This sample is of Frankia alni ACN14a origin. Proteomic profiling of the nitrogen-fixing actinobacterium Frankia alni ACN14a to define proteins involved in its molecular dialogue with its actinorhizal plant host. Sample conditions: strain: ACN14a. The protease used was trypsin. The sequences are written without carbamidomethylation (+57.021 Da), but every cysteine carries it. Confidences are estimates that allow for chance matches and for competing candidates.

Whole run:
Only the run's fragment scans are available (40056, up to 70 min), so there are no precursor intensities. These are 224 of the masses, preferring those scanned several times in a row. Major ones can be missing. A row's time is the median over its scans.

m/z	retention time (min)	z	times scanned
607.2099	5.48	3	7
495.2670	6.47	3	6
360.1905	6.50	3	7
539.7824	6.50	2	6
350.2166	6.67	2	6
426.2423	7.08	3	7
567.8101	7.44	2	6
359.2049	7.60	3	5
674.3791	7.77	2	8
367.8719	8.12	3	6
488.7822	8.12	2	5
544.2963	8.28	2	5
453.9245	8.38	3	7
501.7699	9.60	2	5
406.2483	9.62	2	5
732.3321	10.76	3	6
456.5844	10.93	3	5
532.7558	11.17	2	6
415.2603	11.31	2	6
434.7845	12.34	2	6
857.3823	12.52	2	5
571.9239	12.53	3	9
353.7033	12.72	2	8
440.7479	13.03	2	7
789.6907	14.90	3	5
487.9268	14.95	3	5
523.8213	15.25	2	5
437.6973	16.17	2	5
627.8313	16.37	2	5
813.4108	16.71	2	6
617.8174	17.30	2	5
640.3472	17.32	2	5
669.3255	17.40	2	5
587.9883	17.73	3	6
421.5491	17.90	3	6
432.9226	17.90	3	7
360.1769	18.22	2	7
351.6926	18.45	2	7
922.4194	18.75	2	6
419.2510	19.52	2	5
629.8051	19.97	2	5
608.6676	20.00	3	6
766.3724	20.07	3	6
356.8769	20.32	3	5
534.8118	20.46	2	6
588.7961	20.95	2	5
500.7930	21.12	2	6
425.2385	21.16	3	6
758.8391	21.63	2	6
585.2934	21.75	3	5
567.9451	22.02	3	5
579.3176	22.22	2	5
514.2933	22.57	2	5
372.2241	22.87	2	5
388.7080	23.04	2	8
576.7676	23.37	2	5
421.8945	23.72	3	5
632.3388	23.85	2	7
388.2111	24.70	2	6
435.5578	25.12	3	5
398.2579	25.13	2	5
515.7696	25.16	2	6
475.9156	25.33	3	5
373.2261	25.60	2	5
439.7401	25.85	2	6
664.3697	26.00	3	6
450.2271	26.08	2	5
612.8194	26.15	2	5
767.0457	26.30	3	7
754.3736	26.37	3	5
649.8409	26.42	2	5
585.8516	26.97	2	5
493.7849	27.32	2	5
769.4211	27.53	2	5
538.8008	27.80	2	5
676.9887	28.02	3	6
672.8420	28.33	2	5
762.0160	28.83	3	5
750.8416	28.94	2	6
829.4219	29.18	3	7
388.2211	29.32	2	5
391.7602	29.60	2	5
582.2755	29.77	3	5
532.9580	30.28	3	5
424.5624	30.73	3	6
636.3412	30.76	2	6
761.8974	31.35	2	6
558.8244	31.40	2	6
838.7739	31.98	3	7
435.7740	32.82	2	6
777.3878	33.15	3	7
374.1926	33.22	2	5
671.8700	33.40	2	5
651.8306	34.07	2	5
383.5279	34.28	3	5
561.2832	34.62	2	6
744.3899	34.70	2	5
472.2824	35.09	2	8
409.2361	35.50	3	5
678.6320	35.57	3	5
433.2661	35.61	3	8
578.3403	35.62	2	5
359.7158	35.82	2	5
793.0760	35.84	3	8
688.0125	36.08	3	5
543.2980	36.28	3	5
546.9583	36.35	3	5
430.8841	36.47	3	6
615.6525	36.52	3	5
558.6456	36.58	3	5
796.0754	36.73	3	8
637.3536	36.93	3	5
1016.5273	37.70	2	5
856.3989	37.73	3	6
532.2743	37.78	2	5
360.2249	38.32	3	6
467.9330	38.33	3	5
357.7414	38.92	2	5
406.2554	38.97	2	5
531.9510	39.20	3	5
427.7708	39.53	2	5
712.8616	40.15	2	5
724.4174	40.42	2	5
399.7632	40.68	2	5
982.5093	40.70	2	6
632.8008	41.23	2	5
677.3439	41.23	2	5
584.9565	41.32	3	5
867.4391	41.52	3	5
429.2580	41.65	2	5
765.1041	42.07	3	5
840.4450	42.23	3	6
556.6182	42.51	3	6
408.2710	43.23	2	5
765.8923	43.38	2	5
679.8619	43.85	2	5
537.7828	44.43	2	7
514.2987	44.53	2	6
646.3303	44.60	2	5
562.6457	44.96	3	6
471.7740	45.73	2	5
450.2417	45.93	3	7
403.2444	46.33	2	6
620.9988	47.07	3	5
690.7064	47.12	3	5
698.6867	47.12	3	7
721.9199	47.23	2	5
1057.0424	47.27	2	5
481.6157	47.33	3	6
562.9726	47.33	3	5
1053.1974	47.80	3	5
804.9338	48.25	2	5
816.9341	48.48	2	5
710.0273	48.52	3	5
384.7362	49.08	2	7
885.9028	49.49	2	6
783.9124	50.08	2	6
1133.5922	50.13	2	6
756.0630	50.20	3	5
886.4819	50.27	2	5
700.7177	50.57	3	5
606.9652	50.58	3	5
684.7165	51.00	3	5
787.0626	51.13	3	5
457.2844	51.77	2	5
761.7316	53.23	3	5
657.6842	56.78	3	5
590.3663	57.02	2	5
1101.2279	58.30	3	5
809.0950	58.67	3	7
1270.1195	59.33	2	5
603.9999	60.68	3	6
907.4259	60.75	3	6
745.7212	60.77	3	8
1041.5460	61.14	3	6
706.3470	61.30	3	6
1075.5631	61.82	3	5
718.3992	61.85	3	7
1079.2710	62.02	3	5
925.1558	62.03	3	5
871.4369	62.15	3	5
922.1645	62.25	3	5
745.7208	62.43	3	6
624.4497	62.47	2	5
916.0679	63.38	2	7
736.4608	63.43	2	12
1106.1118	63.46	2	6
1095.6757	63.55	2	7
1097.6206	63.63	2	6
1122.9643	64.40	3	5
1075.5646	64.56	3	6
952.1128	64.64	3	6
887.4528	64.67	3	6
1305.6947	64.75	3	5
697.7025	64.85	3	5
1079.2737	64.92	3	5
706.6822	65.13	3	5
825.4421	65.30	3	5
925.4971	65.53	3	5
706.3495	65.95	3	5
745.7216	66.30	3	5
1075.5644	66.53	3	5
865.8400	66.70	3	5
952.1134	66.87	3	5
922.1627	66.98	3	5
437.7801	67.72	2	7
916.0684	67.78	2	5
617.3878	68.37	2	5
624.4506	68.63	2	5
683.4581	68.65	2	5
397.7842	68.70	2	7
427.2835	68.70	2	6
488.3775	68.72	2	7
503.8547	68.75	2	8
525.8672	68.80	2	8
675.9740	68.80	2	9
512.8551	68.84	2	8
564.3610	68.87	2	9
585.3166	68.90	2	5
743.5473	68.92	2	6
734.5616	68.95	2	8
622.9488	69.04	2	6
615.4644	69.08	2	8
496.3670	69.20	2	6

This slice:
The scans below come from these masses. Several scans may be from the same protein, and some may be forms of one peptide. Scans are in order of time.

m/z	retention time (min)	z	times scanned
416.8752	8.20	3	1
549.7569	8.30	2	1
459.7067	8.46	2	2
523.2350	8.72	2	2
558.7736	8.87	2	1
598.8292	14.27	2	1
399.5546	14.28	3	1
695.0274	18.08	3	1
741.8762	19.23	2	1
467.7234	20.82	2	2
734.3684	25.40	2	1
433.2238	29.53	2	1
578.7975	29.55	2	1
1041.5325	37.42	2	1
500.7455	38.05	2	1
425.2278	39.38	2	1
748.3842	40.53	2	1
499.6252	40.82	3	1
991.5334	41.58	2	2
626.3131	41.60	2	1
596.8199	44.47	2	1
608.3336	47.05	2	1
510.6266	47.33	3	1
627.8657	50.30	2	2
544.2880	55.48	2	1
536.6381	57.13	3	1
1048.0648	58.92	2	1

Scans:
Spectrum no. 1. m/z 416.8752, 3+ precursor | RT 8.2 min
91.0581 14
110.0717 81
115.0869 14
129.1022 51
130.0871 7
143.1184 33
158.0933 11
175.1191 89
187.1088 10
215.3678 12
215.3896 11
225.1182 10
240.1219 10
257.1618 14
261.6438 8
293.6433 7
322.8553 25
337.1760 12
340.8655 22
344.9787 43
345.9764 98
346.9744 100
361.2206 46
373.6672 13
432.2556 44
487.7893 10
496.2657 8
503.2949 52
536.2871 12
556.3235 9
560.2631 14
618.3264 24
Explained peaks: 175.1191 -> y1+ +R, 361.2206 -> y3+ +SV, 432.2556 -> y4+ +A, 503.2949 -> y5+ +A, 618.3264 -> y6+ +D, 560.2631 -> b5+, 373.6672 -> b7++ +AD, 158.0933 -> y1-NH3+, 257.1618 -> y2-NH3+, 496.2657 -> b5-CH4SO+
Leading candidate: AM[+15.9949]RGQADAASVR
Estimated confidence: confident
From: Aspartyl/glutamyl-tRNA(Asn/Gln) amidotransferase subunit B (gatB, Q0RDI4)

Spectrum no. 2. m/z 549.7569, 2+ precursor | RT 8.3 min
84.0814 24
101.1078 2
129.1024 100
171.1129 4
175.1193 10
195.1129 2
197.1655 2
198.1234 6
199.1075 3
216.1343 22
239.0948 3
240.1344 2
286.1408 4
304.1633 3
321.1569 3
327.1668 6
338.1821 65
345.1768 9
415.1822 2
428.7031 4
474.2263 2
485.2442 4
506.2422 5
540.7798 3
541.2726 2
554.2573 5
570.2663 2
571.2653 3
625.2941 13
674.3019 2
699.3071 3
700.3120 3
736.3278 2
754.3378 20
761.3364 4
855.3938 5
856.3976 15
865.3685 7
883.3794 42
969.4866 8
Explained peaks: 175.1193 -> y1+ +R, 338.1821 -> y2+ +Y, 554.2573 -> y4+ +TD, 625.2941 -> y5+ +A, 754.3378 -> y6+ +E, 883.3794 -> y7+ +E, 506.2422 -> y8++ +K, 216.1343 -> b2+ +SK, 345.1768 -> b3+ +E, 761.3364 -> b7+, 321.1569 -> y2-NH3+, 736.3278 -> y6-H2O+, 865.3685 -> y7-H2O+, 198.1234 -> b2-H2O+, 199.1075 -> b2-NH3+, 327.1668 -> b3-H2O+, 84.0814 -> immonium K-NH3, 101.1078 -> immonium K
Leading candidate: SKEEATDYR
Estimated confidence: confident
From: Aspartyl/glutamyl-tRNA(Asn/Gln) amidotransferase subunit B (gatB, Q0RDI4)

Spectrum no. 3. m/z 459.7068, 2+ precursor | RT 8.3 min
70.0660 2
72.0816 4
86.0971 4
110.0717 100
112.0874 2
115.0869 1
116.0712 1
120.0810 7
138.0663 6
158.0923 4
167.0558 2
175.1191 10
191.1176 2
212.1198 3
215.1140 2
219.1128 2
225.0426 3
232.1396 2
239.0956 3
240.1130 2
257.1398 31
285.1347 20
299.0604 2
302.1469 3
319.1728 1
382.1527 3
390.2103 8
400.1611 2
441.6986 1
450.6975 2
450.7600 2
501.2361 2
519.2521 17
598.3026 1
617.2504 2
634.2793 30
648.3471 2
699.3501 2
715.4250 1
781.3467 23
Explained peaks: 175.1191 -> y1+ +R, 232.1396 -> y2+ +G, 319.1728 -> y3+ +S, 390.2103 -> y4+ +A, 519.2521 -> y5+ +E, 634.2793 -> y6+ +D, 781.3467 -> y7+ +F, 285.1347 -> b2+ +HF, 400.1611 -> b3+ +D, 158.0923 -> y1-NH3+, 215.1140 -> y2-NH3+, 302.1469 -> y3-NH3+, 617.2504 -> y6-NH3+, 382.1527 -> b3-H2O+, 257.1398 -> a2+, 450.6975 -> prec-H2O++, 110.0717 -> immonium H, 112.0874 -> immonium R-NH3, 120.0810 -> immonium F
Leading candidate: HFDEASGR
Estimated confidence: confident
From: Aspartyl/glutamyl-tRNA(Asn/Gln) amidotransferase subunit B (gatB, Q0RDI4)

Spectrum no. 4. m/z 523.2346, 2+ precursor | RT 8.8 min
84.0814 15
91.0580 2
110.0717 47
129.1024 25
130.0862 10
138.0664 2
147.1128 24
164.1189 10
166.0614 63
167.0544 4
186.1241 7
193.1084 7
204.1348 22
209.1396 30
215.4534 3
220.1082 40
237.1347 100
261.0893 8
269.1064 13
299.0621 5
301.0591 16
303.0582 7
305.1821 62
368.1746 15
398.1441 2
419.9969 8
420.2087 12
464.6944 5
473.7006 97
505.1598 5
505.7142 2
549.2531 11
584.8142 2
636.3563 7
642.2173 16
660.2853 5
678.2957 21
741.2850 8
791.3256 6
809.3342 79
Explained peaks: 147.1128 -> y1+ +K, 204.1348 -> y2+ +G, 305.1821 -> y3+ +T, 420.2087 -> y4+ +D, 549.2531 -> y5+ +E, 678.2957 -> y6+ +E, 809.3342 -> y7+ +M, 473.7006 -> y8++ +H, 237.1347 -> b2+ +VH, 368.1746 -> b3+ +M, 741.2850 -> b6+ +EED, 129.1024 -> y1-H2O+, 130.0862 -> y1-NH3+, 186.1241 -> y2-H2O+, 660.2853 -> y6-H2O+, 791.3256 -> y7-H2O+, 464.6944 -> y8-H2O++, 209.1396 -> a2+, 261.0893 -> internal ME, 269.1064 -> internal HM, 505.1598 -> internal MEED, 84.0814 -> immonium K-NH3, 110.0717 -> immonium H
Leading candidate: VHMEEDTGK
Estimated confidence: confident
From: Aspartyl/glutamyl-tRNA(Asn/Gln) amidotransferase subunit B (gatB, Q0RDI4)

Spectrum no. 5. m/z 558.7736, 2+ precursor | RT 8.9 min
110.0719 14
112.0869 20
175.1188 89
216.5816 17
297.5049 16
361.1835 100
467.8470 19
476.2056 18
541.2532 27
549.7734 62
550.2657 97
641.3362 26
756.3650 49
Explained peaks: 175.1188 -> y1+ +R, 361.1835 -> y3+ +GE, 476.2056 -> y4+ +D, 641.3362 -> b6+, 756.3650 -> b7+ +D, 549.7734 -> prec-H2O++, 550.2657 -> prec-NH3++, 112.0869 -> immonium R-NH3
Leading candidate: QAGRLDDGER
Estimated confidence: fairly confident
From: Aspartyl/glutamyl-tRNA(Asn/Gln) amidotransferase subunit B (gatB, Q0RDI4)

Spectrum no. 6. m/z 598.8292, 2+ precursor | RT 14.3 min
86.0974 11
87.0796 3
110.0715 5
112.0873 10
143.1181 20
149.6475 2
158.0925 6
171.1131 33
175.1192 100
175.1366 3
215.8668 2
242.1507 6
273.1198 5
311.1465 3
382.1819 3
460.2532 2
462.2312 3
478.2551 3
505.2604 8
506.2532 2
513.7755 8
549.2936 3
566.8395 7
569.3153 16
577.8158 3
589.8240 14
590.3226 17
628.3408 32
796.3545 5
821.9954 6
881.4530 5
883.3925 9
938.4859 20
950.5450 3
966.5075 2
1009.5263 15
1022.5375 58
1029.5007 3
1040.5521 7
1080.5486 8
Explained peaks: 175.1192 -> y1+ +R, 460.2532 -> y4+ +GLD, 628.3408 -> y6+ +PA, 478.2551 -> y10++, 513.7755 -> y11++ +A, 549.2936 -> y12++ +A, 171.1131 -> b2+ +VA, 242.1507 -> b3+ +A, 569.3153 -> b7+, 1022.5375 -> b12+, 158.0925 -> y1-NH3+, 273.1198 -> y2-NH3+, 881.4530 -> y9-NH3+, 938.4859 -> y10-NH3+, 1009.5263 -> y11-NH3+, 505.2604 -> y11-NH3++, 1080.5486 -> y12-NH3+, 143.1181 -> a2+, 589.8240 -> prec-H2O++, 86.0974 -> immonium L/I, 112.0873 -> immonium R-NH3, 590.3226 -> prec-H2O++ isotope
Leading candidate: VAAGGGRPAGLDR
Estimated confidence: confident
From: Aldehyde dehydrogenase (FRAAL5273, Q0RF45)

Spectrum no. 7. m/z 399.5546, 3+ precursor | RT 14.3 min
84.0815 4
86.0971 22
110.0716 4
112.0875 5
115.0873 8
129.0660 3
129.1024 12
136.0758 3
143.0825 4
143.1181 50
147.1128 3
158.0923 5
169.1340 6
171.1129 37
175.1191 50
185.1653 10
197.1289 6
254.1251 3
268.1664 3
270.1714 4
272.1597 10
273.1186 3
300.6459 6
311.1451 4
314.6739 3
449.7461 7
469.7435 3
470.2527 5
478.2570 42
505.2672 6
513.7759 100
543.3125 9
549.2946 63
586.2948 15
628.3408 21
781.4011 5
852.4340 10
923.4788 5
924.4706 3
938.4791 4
The same neutral mass as scan 6, at another charge and at about the same time. Recurring here: that scan's b2+, y1+, y6+, y10++, y11++ and y12++.
Explained peaks: 175.1191 -> y1+ +R, 628.3408 -> y6+, 314.6739 -> y6++, 449.7461 -> y9++ +GGR, 478.2570 -> y10++ +G, 513.7759 -> y11++ +A, 549.2946 -> y12++ +A, 171.1129 -> b2+ +VA, 158.0923 -> y1-NH3+, 273.1186 -> y2-NH3+, 938.4791 -> y10-NH3+, 469.7435 -> y10-NH3++, 505.2672 -> y11-NH3++, 143.1181 -> a2+, 115.0873 -> internal AA-CO, 129.0660 -> internal AG, 143.0825 -> internal AA, 86.0971 -> immonium L/I, 112.0875 -> immonium R-NH3
Leading candidate: VAAGGGRPAGLDR
Estimated confidence: confident
From: Aldehyde dehydrogenase (FRAAL5273, Q0RF45)

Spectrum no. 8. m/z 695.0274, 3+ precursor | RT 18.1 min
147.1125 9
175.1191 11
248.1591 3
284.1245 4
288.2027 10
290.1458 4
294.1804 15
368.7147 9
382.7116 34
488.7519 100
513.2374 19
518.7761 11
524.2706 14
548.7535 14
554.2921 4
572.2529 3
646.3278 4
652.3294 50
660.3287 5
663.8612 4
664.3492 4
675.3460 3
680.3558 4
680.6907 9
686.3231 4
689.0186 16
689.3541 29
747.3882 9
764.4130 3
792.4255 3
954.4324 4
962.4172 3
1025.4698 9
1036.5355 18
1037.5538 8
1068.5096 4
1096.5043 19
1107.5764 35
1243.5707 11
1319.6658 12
Explained peaks: 147.1125 -> y1+ +K, 248.1591 -> y2+ +T, 792.4255 -> y7+, 1036.5355 -> y9+ +PF, 518.7761 -> y9++, 1107.5764 -> y10+ +A, 554.2921 -> y10++, 1319.6658 -> y12+ +PD, 660.3287 -> y12++, 764.4130 -> b7+, 382.7116 -> b7++, 488.7519 -> b9++ +PD, 524.2706 -> b10++ +A, 646.3278 -> b12++ +PF, 747.3882 -> b7-NH3+, 689.0186 -> prec-H2O+++, 689.3541 -> prec-NH3+++, 284.1245 -> internal PGE
Leading candidate: RRPAPGEPDAPFGTRTETK
Estimated confidence: fairly confident
From: Aspartyl/glutamyl-tRNA(Asn/Gln) amidotransferase subunit B (gatB, Q0RDI4)

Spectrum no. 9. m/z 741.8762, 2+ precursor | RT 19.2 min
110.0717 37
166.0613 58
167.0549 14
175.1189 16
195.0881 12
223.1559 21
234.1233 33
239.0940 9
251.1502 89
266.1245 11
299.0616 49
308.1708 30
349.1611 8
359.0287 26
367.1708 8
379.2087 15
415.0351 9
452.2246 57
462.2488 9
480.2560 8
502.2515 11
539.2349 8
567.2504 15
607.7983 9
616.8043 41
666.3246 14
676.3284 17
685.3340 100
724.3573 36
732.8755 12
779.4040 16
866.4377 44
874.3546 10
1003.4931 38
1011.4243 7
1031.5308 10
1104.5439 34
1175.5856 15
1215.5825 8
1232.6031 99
Explained peaks: 175.1189 -> y1+ +R, 452.2246 -> y3+ +YN, 567.2504 -> y4+ +D, 666.3246 -> y5+ +V, 779.4040 -> y6+ +L, 866.4377 -> y7+ +S, 1003.4931 -> y8+ +H, 502.2515 -> y8++, 1104.5439 -> y9+ +T, 1175.5856 -> y10+ +A, 1232.6031 -> y11+ +G, 616.8043 -> y11++, 685.3340 -> y12++ +H, 251.1502 -> b2+ +IH, 308.1708 -> b3+ +G, 379.2087 -> b4+ +A, 480.2560 -> b5+ +T, 1031.5308 -> b10+, 1215.5825 -> y11-NH3+, 607.7983 -> y11-H2O++, 676.3284 -> y12-H2O++, 462.2488 -> b5-H2O+, 223.1559 -> a2+, 732.8755 -> prec-H2O++, 195.0881 -> internal HG, 266.1245 -> internal HGA, 367.1708 -> internal HGAT, 110.0717 -> immonium H
Leading candidate: IHGATHSLVDYNR
Estimated confidence: confident
From: Aspartyl/glutamyl-tRNA(Asn/Gln) amidotransferase subunit B (gatB, Q0RDI4)

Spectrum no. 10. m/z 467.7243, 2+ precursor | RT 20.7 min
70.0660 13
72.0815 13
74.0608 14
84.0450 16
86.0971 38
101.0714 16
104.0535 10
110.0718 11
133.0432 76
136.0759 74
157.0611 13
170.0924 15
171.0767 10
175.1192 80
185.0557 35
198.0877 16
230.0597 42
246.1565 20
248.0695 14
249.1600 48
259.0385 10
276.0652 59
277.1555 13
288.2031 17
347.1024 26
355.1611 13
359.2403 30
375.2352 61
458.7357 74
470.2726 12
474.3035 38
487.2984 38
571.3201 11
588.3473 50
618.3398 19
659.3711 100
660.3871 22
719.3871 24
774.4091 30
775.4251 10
Explained peaks: 175.1192 -> y1+ +R, 288.2031 -> y2+ +L, 375.2352 -> y3+ +S, 474.3035 -> y4+ +V, 588.3473 -> y5+ +N, 774.4091 -> y7+ +DA, 276.0652 -> b2+ +CD, 347.1024 -> b3+ +A, 571.3201 -> y5-NH3+, 133.0432 -> a1+, 248.0695 -> a2+, 72.0815 -> immonium V, 86.0971 -> immonium L/I
Leading candidate: CDANVSLR
Estimated confidence: confident
From: Aspartyl/glutamyl-tRNA(Asn/Gln) amidotransferase subunit B (gatB, Q0RDI4)

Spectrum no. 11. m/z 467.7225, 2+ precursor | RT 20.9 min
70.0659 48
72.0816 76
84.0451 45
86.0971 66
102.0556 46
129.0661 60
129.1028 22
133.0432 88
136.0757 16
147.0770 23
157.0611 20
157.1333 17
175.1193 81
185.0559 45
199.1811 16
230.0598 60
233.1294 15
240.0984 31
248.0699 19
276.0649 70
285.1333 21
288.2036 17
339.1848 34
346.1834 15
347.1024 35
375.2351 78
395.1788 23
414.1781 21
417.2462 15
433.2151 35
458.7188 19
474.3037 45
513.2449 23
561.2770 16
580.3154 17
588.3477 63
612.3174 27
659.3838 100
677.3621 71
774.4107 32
Same precursor as scan 10 and at about the same time. The peaks in common include scan 10's b2+, b3+, y1+, y2+, y3+, y4+, y5+ and y7+.
Explained peaks: 175.1193 -> y1+ +R, 288.2036 -> y2+ +L, 375.2351 -> y3+ +S, 474.3037 -> y4+ +V, 588.3477 -> y5+ +N, 659.3838 -> y6+ +A, 774.4107 -> y7+ +D, 276.0649 -> b2+ +CD, 347.1024 -> b3+ +A, 133.0432 -> a1+, 248.0699 -> a2+, 458.7188 -> prec-H2O++, 72.0816 -> immonium V, 86.0971 -> immonium L/I
Leading candidate: CDANVSLR
Estimated confidence: confident
From: Aspartyl/glutamyl-tRNA(Asn/Gln) amidotransferase subunit B (gatB, Q0RDI4)

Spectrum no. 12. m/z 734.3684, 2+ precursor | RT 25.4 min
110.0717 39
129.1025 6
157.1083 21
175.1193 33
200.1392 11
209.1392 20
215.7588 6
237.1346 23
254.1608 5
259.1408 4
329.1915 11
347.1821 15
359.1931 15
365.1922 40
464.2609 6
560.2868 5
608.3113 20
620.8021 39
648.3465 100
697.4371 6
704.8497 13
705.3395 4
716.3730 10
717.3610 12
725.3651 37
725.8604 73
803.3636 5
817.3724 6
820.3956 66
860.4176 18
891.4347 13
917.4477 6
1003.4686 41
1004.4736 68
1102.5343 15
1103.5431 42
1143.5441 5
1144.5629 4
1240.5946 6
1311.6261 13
Explained peaks: 175.1193 -> y1+ +R, 648.3465 -> y6+, 860.4176 -> y8+ +PD, 1143.5441 -> y11+ +PGE, 1311.6261 -> y13+ +PA, 254.1608 -> b2+ +RP, 608.3113 -> b6+, 820.3956 -> b8+ +PD, 891.4347 -> b9+ +A, 157.1083 -> y1-H2O+, 259.1408 -> y2-NH3+, 560.2868 -> y5-NH3+, 237.1346 -> b2-NH3+, 803.3636 -> b8-NH3+, 725.3651 -> prec-H2O++, 725.8604 -> prec-NH3++
Leading candidate: RPAPGEPDAPFGTR
Estimated confidence: confident
From: Aspartyl/glutamyl-tRNA(Asn/Gln) amidotransferase subunit B (gatB, Q0RDI4)

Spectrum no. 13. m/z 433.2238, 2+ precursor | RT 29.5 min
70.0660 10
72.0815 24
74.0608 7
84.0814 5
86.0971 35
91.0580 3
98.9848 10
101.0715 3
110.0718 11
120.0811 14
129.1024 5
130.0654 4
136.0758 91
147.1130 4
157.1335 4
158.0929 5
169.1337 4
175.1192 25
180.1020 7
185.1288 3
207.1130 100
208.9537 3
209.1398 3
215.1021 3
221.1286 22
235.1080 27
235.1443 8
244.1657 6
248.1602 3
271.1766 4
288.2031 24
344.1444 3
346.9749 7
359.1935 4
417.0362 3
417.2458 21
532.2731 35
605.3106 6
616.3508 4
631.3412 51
Explained peaks: 175.1192 -> y1+ +R, 288.2031 -> y2+ +L, 417.2458 -> y3+ +E, 532.2731 -> y4+ +D, 631.3412 -> y5+ +V, 235.1080 -> b2+ +AY, 158.0929 -> y1-NH3+, 271.1766 -> y2-NH3+, 207.1130 -> a2+, 215.1021 -> internal VD, 344.1444 -> internal VDE, 72.0815 -> immonium V, 86.0971 -> immonium L/I, 136.0758 -> immonium Y
Leading candidate: AYVDELR
Estimated confidence: confident
From: Aspartyl/glutamyl-tRNA(Asn/Gln) amidotransferase subunit B (gatB, Q0RDI4)

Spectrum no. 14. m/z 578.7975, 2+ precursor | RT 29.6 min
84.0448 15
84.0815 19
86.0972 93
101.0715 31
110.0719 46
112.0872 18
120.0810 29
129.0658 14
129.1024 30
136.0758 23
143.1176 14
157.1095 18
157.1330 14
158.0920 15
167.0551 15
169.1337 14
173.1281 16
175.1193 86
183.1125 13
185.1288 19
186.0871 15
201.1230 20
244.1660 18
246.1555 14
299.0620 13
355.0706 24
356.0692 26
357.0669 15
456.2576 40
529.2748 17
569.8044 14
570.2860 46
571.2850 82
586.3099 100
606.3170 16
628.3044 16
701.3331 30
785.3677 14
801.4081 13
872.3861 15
Explained peaks: 175.1193 -> y1+ +R, 246.1555 -> y2+ +A, 586.3099 -> y5+ +GPW, 701.3331 -> y6+ +D, 456.2576 -> b4+, 571.2850 -> b5+ +D, 628.3044 -> b6+ +G, 157.1095 -> y1-H2O+, 158.0920 -> y1-NH3+, 570.2860 -> prec-NH3++, 157.1330 -> internal AL-CO, 185.1288 -> internal AL, 86.0972 -> immonium L/I, 112.0872 -> immonium R-NH3
Leading candidate: RALDDGPWAR
Estimated confidence: confident
From: Aldehyde dehydrogenase (FRAAL5273, Q0RF45)

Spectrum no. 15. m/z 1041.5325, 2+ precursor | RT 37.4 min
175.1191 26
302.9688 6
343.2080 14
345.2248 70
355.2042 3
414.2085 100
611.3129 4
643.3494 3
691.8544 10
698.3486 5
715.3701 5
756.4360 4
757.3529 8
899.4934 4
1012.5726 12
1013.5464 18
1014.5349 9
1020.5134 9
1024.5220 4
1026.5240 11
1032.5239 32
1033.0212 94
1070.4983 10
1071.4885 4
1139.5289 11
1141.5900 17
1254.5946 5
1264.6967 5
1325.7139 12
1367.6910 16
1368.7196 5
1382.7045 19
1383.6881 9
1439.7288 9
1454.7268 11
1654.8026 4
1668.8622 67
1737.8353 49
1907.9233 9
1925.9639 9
Explained peaks: 175.1191 -> y1+ +R, 345.2248 -> y3+ +VA, 715.3701 -> y7+, 899.4934 -> y9+ +AI, 1012.5726 -> y10+ +L, 1325.7139 -> y13+ +PSE, 1668.8622 -> y17+, 1925.9639 -> y20+ +AAD, 414.2085 -> b4+, 757.3529 -> b8+, 1070.4983 -> b11+ +PSE, 1254.5946 -> b13+ +LA, 1367.6910 -> b14+ +I, 1454.7268 -> b15+ +S, 1737.8353 -> b18+ +PAD, 1907.9233 -> b20+ +VA, 611.3129 -> y6-NH3+, 698.3486 -> y7-NH3+, 1032.5239 -> prec-H2O++, 1033.0212 -> prec-NH3++
Leading candidate: RAADAGSQPSELAISPADVAR
Estimated confidence: confident
From: Aspartyl/glutamyl-tRNA(Asn/Gln) amidotransferase subunit B (gatB, Q0RDI4)

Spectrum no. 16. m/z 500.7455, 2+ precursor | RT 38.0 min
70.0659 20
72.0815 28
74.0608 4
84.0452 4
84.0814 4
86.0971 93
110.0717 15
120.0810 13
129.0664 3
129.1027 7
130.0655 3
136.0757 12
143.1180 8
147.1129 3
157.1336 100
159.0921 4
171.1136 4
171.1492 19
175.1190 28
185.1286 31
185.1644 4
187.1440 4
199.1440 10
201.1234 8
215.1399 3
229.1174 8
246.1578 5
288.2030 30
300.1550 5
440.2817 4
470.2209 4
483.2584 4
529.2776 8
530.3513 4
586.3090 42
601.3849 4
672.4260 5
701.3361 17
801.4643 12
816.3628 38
Relative to scan 14, this peptide measures about 156.10 Da lighter. Recurring here: that scan's y1+, y2+, y5+ and y6+. Moved by the same mass: that scan's b4+ to 300.1550 (b3+ here).
Explained peaks: 175.1190 -> y1+ +R, 246.1578 -> y2+ +A, 586.3090 -> y5+ +GPW, 701.3361 -> y6+ +D, 816.3628 -> y7+ +D, 185.1286 -> b2+ +AL, 300.1550 -> b3+ +D, 157.1336 -> a2+, 201.1234 -> internal LD-CO, 229.1174 -> internal LD, 70.0659 -> immonium P, 86.0971 -> immonium L/I, 159.0921 -> immonium W
Leading candidate: ALDDGPWAR
Estimated confidence: confident
From: Aldehyde dehydrogenase (FRAAL5273, Q0RF45)

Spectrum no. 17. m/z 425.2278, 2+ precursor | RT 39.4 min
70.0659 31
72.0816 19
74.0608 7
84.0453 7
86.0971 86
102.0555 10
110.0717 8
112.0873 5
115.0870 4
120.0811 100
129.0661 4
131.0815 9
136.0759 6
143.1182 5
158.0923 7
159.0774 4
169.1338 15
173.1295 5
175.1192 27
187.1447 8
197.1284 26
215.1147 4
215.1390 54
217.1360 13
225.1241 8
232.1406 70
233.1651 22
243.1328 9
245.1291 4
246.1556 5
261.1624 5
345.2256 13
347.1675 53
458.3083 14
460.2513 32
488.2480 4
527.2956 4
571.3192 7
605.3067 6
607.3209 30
Explained peaks: 175.1192 -> y1+ +R, 232.1406 -> y2+ +G, 347.1675 -> y3+ +D, 460.2513 -> y4+ +I, 607.3209 -> y5+ +F, 243.1328 -> b2+ +EL, 158.0923 -> y1-NH3+, 215.1147 -> y2-NH3+, 225.1241 -> b2-H2O+, 102.0555 -> a1+, 215.1390 -> a2+, 233.1651 -> internal LF-CO, 261.1624 -> internal LF, 84.0453 -> immonium E-H2O, 86.0971 -> immonium L/I, 112.0873 -> immonium R-NH3, 120.0811 -> immonium F
Leading candidate: ELFIDGR
Estimated confidence: confident
From: Aldehyde dehydrogenase (FRAAL5273, Q0RF45)

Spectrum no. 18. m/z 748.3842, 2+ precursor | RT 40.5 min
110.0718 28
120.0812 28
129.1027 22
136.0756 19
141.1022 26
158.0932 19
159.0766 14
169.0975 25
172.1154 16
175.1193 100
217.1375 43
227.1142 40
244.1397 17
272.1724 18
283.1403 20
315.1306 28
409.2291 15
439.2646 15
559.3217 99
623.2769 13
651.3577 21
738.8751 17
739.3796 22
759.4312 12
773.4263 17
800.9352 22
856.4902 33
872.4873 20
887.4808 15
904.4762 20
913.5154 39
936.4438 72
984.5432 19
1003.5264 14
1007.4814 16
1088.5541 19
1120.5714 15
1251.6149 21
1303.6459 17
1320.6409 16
Explained peaks: 175.1193 -> y1+ +R, 559.3217 -> y5+, 773.4263 -> y7+ +VD, 872.4873 -> y8+ +V, 1088.5541 -> y10+ +SE, 1251.6149 -> y11+ +Y, 244.1397 -> b2+ +SR, 623.2769 -> b5+ +YSE, 936.4438 -> b8+ +VVD, 1007.4814 -> b9+ +A, 1120.5714 -> b10+ +L, 1320.6409 -> b12+ +AE, 158.0932 -> y1-NH3+, 227.1142 -> b2-NH3+, 738.8751 -> prec-H2O++, 739.3796 -> prec-NH3++, 136.0756 -> immonium Y
Leading candidate: SRYSEVVDALAER picked at isotope +1
Estimated confidence: confident
From: Aldehyde dehydrogenase (FRAAL5273, Q0RF45)

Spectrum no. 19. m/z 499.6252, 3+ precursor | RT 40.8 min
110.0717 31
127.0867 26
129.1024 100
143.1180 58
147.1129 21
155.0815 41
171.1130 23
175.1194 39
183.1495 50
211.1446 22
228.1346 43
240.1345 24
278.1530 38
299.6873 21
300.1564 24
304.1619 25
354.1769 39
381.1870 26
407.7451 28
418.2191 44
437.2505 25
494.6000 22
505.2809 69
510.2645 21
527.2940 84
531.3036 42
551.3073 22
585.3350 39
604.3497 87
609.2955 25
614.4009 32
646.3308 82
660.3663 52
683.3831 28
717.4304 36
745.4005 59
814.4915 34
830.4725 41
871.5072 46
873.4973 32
Explained peaks: 147.1129 -> y1+ +K, 278.1530 -> y2+ +M, 505.2809 -> y5+ +GAV, 604.3497 -> y6+ +V, 717.4304 -> y7+ +L, 814.4915 -> y8+ +P, 407.7451 -> y8++, 871.5072 -> y9+ +G, 527.2940 -> b6+, 683.3831 -> b8+ +VG, 129.1024 -> y1-H2O+, 510.2645 -> b6-NH3+, 228.1346 -> internal AVG
Leading candidate: GGKVNAVGPLVGAVMK
Estimated confidence: confident
From: Aspartyl/glutamyl-tRNA(Asn/Gln) amidotransferase subunit B (gatB, Q0RDI4)
Apparently also in the isolation window: QGGGVVEKVDIWGR (3+, m/z 500.60): 175.1194 -> y1+, 418.2191 -> y3+, 531.3036 -> y4+, 646.3308 -> y5+, 745.4005 -> y6+, 873.4973 -> y7+

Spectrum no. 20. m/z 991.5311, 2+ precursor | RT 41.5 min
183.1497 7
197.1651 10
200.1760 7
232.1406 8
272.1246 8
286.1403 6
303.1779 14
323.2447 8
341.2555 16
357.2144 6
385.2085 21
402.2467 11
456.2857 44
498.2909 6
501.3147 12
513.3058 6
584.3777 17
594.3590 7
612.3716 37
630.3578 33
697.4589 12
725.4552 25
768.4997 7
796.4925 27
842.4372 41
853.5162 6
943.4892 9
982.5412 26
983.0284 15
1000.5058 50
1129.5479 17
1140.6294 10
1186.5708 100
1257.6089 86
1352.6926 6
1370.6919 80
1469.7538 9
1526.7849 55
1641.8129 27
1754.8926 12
Explained peaks: 232.1406 -> y2+ +GR, 303.1779 -> y3+ +A, 402.2467 -> y4+ +V, 501.3147 -> y5+ +V, 630.3578 -> y6+ +E, 842.4372 -> y8+ +PD, 943.4892 -> y9+ +T, 1000.5058 -> y10+ +G, 1129.5479 -> y11+ +E, 1186.5708 -> y12+ +G, 1257.6089 -> y13+ +A, 1370.6919 -> y14+ +L, 1469.7538 -> y15+ +V, 1526.7849 -> y16+ +G, 1641.8129 -> y17+ +D, 1754.8926 -> y18+ +I, 341.2555 -> b3+ +KVI, 456.2857 -> b4+ +D, 513.3058 -> b5+ +G, 612.3716 -> b6+ +V, 725.4552 -> b7+ +L, 796.4925 -> b8+ +A, 853.5162 -> b9+ +G, 1140.6294 -> b12+ +EGT, 323.2447 -> b3-H2O+, 594.3590 -> b6-H2O+, 200.1760 -> a2+, 584.3777 -> a6+, 697.4589 -> a7+, 768.4997 -> a8+, 272.1246 -> internal DGV, 286.1403 -> internal IDG, 385.2085 -> internal VIDG
Leading candidate: KVIDGVLAGEGTPDEVVAGR
Estimated confidence: confident
From: Aspartyl/glutamyl-tRNA(Asn/Gln) amidotransferase subunit B (gatB, Q0RDI4)

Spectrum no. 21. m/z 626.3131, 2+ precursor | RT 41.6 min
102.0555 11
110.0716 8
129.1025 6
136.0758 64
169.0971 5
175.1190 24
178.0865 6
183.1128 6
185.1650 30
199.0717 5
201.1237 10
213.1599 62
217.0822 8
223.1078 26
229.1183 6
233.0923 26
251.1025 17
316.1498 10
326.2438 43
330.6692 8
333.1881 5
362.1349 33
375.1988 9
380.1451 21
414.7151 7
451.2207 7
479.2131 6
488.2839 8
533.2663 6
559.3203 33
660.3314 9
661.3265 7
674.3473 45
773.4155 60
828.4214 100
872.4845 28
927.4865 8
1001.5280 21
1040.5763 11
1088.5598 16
Explained peaks: 175.1190 -> y1+ +R, 375.1988 -> y3+ +AE, 488.2839 -> y4+ +L, 559.3203 -> y5+ +A, 674.3473 -> y6+ +D, 773.4155 -> y7+ +V, 872.4845 -> y8+ +V, 1001.5280 -> y9+ +E, 1088.5598 -> y10+ +S, 251.1025 -> b2+ +YS, 380.1451 -> b3+ +E, 479.2131 -> b4+ +V, 233.0923 -> b2-H2O+, 362.1349 -> b3-H2O+, 223.1078 -> a2+, 451.2207 -> a4+, 199.0717 -> internal SE-H2O, 201.1237 -> internal EV-CO, 217.0822 -> internal SE, 229.1183 -> internal EV, 316.1498 -> internal SEV, 102.0555 -> immonium E, 136.0758 -> immonium Y
Leading candidate: YSEVVDALAER
Estimated confidence: confident
From: Aldehyde dehydrogenase (FRAAL5273, Q0RF45)
Apparently also in the isolation window: IVLVPAPTETGR (2+, m/z 626.87): 213.1599 -> b2+, 326.2438 -> b3+, 333.1881 -> y3+, 660.3314 -> y6+, 828.4214 -> y8+, 927.4865 -> y9+, 1040.5763 -> y10+

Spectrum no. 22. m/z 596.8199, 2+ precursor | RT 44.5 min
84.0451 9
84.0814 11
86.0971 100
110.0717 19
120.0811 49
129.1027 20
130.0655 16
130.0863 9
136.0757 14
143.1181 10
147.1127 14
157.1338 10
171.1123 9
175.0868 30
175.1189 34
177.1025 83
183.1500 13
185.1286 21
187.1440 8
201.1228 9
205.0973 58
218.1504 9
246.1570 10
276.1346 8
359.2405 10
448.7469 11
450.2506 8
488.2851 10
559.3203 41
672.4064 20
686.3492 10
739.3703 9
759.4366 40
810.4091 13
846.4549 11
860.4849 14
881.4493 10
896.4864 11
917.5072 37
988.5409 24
Explained peaks: 175.1189 -> y1+ +R, 246.1570 -> y2+ +A, 359.2405 -> y3+ +I, 488.2851 -> y4+ +E, 559.3203 -> y5+ +A, 672.4064 -> y6+ +I, 759.4366 -> y7+ +S, 860.4849 -> y8+ +T, 917.5072 -> y9+ +G, 988.5409 -> y10+ +A, 205.0973 -> b2+ +GF, 276.1346 -> b3+ +A, 450.2506 -> y9-H2O++, 177.1025 -> a2+, 157.1338 -> internal IA-CO, 185.1286 -> internal IA, 201.1228 -> internal SI, 84.0451 -> immonium E-H2O, 86.0971 -> immonium L/I, 120.0811 -> immonium F
Leading candidate: GFAGTSIAEIAR
Estimated confidence: confident
From: TetR family transcriptional regulator (FRAAL1261, Q0RR98)

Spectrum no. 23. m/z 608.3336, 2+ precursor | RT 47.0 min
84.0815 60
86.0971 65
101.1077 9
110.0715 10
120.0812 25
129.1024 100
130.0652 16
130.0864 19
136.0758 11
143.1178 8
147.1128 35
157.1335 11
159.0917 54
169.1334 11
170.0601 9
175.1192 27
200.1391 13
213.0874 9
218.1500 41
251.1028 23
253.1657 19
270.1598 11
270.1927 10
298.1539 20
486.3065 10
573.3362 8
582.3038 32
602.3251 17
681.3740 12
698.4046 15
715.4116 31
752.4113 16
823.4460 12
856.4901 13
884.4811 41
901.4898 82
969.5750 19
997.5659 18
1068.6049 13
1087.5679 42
Explained peaks: 175.1192 -> y1+ +R, 602.3251 -> y5+, 715.4116 -> y6+ +L, 901.4898 -> y7+ +W, 1087.5679 -> y8+ +W, 298.1539 -> b2-NH3+, 101.1077 -> a1+, 84.0815 -> immonium K-NH3, 86.0971 -> immonium L/I, 159.0917 -> immonium W
Leading candidate: KWWLNELAR
Estimated confidence: confident
From: Aspartyl/glutamyl-tRNA(Asn/Gln) amidotransferase subunit B (gatB, Q0RDI4)
Apparently also in the isolation window: LRPLMSWIAK (2+, m/z 607.86): 147.1128 -> y1+, 218.1500 -> y2+, 270.1927 -> b2+, 698.4046 -> b6+, 884.4811 -> b7+, 997.5659 -> b8+, 1068.6049 -> b9+

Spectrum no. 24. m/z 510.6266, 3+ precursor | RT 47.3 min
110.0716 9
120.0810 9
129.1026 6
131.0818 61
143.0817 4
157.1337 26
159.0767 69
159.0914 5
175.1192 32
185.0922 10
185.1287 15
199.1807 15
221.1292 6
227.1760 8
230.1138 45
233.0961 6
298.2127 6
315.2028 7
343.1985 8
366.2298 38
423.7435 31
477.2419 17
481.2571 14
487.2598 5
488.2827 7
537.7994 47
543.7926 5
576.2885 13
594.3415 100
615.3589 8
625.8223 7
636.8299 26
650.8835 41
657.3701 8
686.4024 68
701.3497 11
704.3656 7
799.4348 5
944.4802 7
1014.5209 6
Explained peaks: 175.1192 -> y1+ +R, 366.2298 -> y6++, 423.7435 -> y7++ +D, 481.2571 -> y8++ +D, 537.7994 -> y9++ +L, 594.3415 -> y10++ +L, 650.8835 -> y11++ +I, 686.4024 -> y12++ +A, 159.0767 -> b2+ +SA, 230.1138 -> b3+ +A, 343.1985 -> b4+ +I, 615.3589 -> y5-NH3+, 944.4802 -> y8-NH3+, 131.0818 -> a2+, 315.2028 -> a4+, 143.0817 -> internal AA, 157.1337 -> internal AI-CO, 185.1287 -> internal AI, 199.1807 -> internal IL-CO, 227.1760 -> internal IL, 298.2127 -> internal AIL
Leading candidate: SAAILLDDVSLTRR
Estimated confidence: confident
From: Aldehyde dehydrogenase (FRAAL5273, Q0RF45)

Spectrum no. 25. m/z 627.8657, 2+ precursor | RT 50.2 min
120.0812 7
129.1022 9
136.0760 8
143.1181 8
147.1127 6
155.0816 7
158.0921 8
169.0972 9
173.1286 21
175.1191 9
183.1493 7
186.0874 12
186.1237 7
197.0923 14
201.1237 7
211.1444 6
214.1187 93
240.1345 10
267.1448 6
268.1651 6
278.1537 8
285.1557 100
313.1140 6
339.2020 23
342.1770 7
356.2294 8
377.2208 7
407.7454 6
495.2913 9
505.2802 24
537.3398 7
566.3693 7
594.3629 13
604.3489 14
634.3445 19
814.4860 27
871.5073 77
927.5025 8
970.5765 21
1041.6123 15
Compared with scan 19, this peptide measures about 242.14 Da lighter. Recurring here: that scan's y1+, y2+, y5+, y6+, y8+, y8++ and y9+. Moved by the same mass: that scan's b6+ to 285.1557 (b3+ here).
Explained peaks: 147.1127 -> y1+ +K, 278.1537 -> y2+ +M, 377.2208 -> y3+ +V, 505.2802 -> y5+ +GA, 604.3489 -> y6+ +V, 814.4860 -> y8+ +PL, 407.7454 -> y8++, 871.5073 -> y9+ +G, 970.5765 -> y10+ +V, 1041.6123 -> y11+ +A, 214.1187 -> b2+ +VN, 285.1557 -> b3+ +A, 129.1022 -> y1-H2O+, 197.0923 -> b2-NH3+, 267.1448 -> b3-H2O+, 186.1237 -> a2+, 155.0816 -> internal GP, 158.0921 -> internal NA-CO, 183.1493 -> internal PL-CO, 186.0874 -> internal NA, 211.1444 -> internal PL, 268.1651 -> internal GPL, 342.1770 -> internal NAVG, 537.3398 -> internal PLVGAV
Leading candidate: VNAVGPLVGAVMK
Estimated confidence: confident
From: Aspartyl/glutamyl-tRNA(Asn/Gln) amidotransferase subunit B (gatB, Q0RDI4)

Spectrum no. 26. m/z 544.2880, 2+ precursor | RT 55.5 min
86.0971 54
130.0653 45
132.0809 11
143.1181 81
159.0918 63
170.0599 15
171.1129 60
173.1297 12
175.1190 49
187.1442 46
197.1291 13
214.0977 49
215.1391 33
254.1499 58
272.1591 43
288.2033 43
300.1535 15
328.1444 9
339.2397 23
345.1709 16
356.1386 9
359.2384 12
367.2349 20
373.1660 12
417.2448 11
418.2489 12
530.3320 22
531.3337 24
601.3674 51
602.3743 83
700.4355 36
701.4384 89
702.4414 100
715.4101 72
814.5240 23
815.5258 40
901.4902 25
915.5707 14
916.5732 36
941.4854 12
Relative to scan 23, this peptide measures about 128.09 Da lighter. The peaks in common include scan 23's y1+, y6+ and y7+.
Explained peaks: 175.1190 -> y1+ +R, 359.2384 -> y3+ +LA, 715.4101 -> y6+ +LNE, 901.4902 -> y7+ +W, 373.1660 -> b2+ +WW, 345.1709 -> a2+, 86.0971 -> immonium L/I, 159.0918 -> immonium W
Leading candidate: WWLNELAR
Estimated confidence: confident
From: Aspartyl/glutamyl-tRNA(Asn/Gln) amidotransferase subunit B (gatB, Q0RDI4)
Apparently also in the isolation window: GLTLVALELR (2+, m/z 542.84): 171.1129 -> b2+, 272.1591 -> b3+, 288.2033 -> y2+, 417.2448 -> y3+, 530.3320 -> y4+, 601.3674 -> y5+, 700.4355 -> y6+

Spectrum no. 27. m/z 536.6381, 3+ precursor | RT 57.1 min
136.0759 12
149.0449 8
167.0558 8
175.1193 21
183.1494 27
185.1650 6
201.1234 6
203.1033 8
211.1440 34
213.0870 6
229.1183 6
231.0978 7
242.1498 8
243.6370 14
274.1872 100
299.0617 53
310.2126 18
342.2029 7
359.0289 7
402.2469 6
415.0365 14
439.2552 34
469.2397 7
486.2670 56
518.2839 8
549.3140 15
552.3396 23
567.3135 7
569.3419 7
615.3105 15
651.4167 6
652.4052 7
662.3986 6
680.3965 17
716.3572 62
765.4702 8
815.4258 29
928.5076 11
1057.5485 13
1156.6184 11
Explained peaks: 175.1193 -> y1+ +R, 274.1872 -> y2+ +V, 486.2670 -> y4+ +PD, 243.6370 -> y4++, 615.3105 -> y5+ +E, 716.3572 -> y6+ +T, 815.4258 -> y7+ +V, 928.5076 -> y8+ +I, 1057.5485 -> y9+ +E, 1156.6184 -> y10+ +V, 242.1498 -> b3+ +AGI, 680.3965 -> b7+, 469.2397 -> y4-NH3+, 652.4052 -> a7+, 183.1494 -> internal IP-CO, 201.1234 -> internal VT, 203.1033 -> internal TE-CO, 211.1440 -> internal IP, 213.0870 -> internal PD, 229.1183 -> internal VE, 231.0978 -> internal TE, 310.2126 -> internal PLV, 342.2029 -> internal LVE, 439.2552 -> internal PLVE, 552.3396 -> internal PLVEI
Leading candidate: AGIPLVEIVTEPDVR
Estimated confidence: confident
From: Aspartyl/glutamyl-tRNA(Asn/Gln) amidotransferase subunit B (gatB, Q0RDI4)

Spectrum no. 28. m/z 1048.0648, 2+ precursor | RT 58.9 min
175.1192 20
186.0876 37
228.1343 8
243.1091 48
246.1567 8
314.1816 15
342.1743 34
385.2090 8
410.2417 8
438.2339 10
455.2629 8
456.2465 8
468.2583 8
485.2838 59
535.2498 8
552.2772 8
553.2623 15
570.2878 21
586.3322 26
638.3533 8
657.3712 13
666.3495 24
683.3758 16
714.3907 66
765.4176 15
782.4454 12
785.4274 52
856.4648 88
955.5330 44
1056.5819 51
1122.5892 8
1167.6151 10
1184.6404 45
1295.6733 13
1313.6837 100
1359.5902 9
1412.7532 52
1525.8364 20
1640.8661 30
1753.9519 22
Explained peaks: 175.1192 -> y1+ +R, 246.1567 -> y2+ +A, 485.2838 -> y5+ +PAA, 586.3322 -> y6+ +T, 657.3712 -> y7+ +A, 714.3907 -> y8+ +G, 785.4274 -> y9+ +A, 856.4648 -> y10+ +A, 955.5330 -> y11+ +V, 1056.5819 -> y12+ +T, 1184.6404 -> y13+ +Q, 1313.6837 -> y14+ +E, 1412.7532 -> y15+ +V, 1525.8364 -> y16+ +L, 1640.8661 -> y17+ +D, 1753.9519 -> y18+ +L, 186.0876 -> b2+ +NA, 243.1091 -> b3+ +G, 342.1743 -> b4+ +V, 455.2629 -> b5+ +L, 570.2878 -> b6+ +D, 683.3758 -> b7+ +L, 782.4454 -> b8+ +V, 468.2583 -> y5-NH3+, 1167.6151 -> y13-NH3+, 1295.6733 -> y14-H2O+, 438.2339 -> b5-NH3+, 552.2772 -> b6-H2O+, 553.2623 -> b6-NH3+, 666.3495 -> b7-NH3+, 765.4176 -> b8-NH3+, 1122.5892 -> b11-H2O+, 314.1816 -> a4+, 228.1343 -> internal AGV, 385.2090 -> internal GVLD
Leading candidate: NAGVLDLVEQTVAAGATPAAAR
Estimated confidence: confident
From: Aspartyl/glutamyl-tRNA(Asn/Gln) amidotransferase subunit B (gatB, Q0RDI4)

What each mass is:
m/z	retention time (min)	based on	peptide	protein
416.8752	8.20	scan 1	AM[+15.9949]RGQADAASVR	gatB
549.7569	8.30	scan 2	SKEEATDYR	gatB
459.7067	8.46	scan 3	HFDEASGR	gatB
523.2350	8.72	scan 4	VHMEEDTGK	gatB
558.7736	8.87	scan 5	QAGRLDDGER	gatB
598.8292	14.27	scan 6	VAAGGGRPAGLDR	Aldehyde dehydrogenase (Q0RF45)
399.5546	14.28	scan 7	VAAGGGRPAGLDR	Aldehyde dehydrogenase (Q0RF45)
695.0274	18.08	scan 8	RRPAPGEPDAPFGTRTETK	gatB
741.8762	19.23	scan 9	IHGATHSLVDYNR	gatB
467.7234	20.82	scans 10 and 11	CDANVSLR	gatB
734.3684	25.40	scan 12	RPAPGEPDAPFGTR	gatB
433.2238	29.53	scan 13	AYVDELR	gatB
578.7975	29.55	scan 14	RALDDGPWAR	Aldehyde dehydrogenase (Q0RF45)
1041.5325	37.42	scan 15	RAADAGSQPSELAISPADVAR	gatB
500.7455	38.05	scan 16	ALDDGPWAR	Aldehyde dehydrogenase (Q0RF45)
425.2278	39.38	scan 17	ELFIDGR	Aldehyde dehydrogenase (Q0RF45)
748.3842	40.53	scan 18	SRYSEVVDALAER picked at isotope +1	Aldehyde dehydrogenase (Q0RF45)
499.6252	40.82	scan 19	GGKVNAVGPLVGAVMK	gatB
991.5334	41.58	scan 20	KVIDGVLAGEGTPDEVVAGR	gatB
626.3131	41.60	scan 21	YSEVVDALAER	Aldehyde dehydrogenase (Q0RF45)
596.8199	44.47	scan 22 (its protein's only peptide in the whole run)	GFAGTSIAEIAR	TetR family transcriptional regulator (Q0RR98) (rests on one peptide)
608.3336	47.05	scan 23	KWWLNELAR	gatB
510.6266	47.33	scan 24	SAAILLDDVSLTRR	Aldehyde dehydrogenase (Q0RF45)
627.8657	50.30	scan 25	VNAVGPLVGAVMK	gatB
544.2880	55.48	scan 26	WWLNELAR	gatB
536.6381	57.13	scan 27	AGIPLVEIVTEPDVR	gatB
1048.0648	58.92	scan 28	NAGVLDLVEQTVAAGATPAAAR	gatB

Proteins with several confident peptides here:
- Scans 1, 2, 3, 4, 5, 8, 9, 10, 11, 12, 13, 15, 19, 20, 23, 25, 26, 27 and 28: 18 peptides of Aspartyl/glutamyl-tRNA(Asn/Gln) amidotransferase subunit B (gatB, Q0RDI4). These scans cover residues 138-146, 157-184, 191-197, 217-243, 262-271, 278-285, 291-299, 350-401, 418-437 and 468-495 of its 505 residues.
- Scans 6, 7, 14, 16, 17, 18, 21 and 24: 7 peptides of Aldehyde dehydrogenase (FRAAL5273, Q0RF45). These scans cover residues 26-32, 73-82, 275-288, 316-328 and 370-382 of its 502 residues.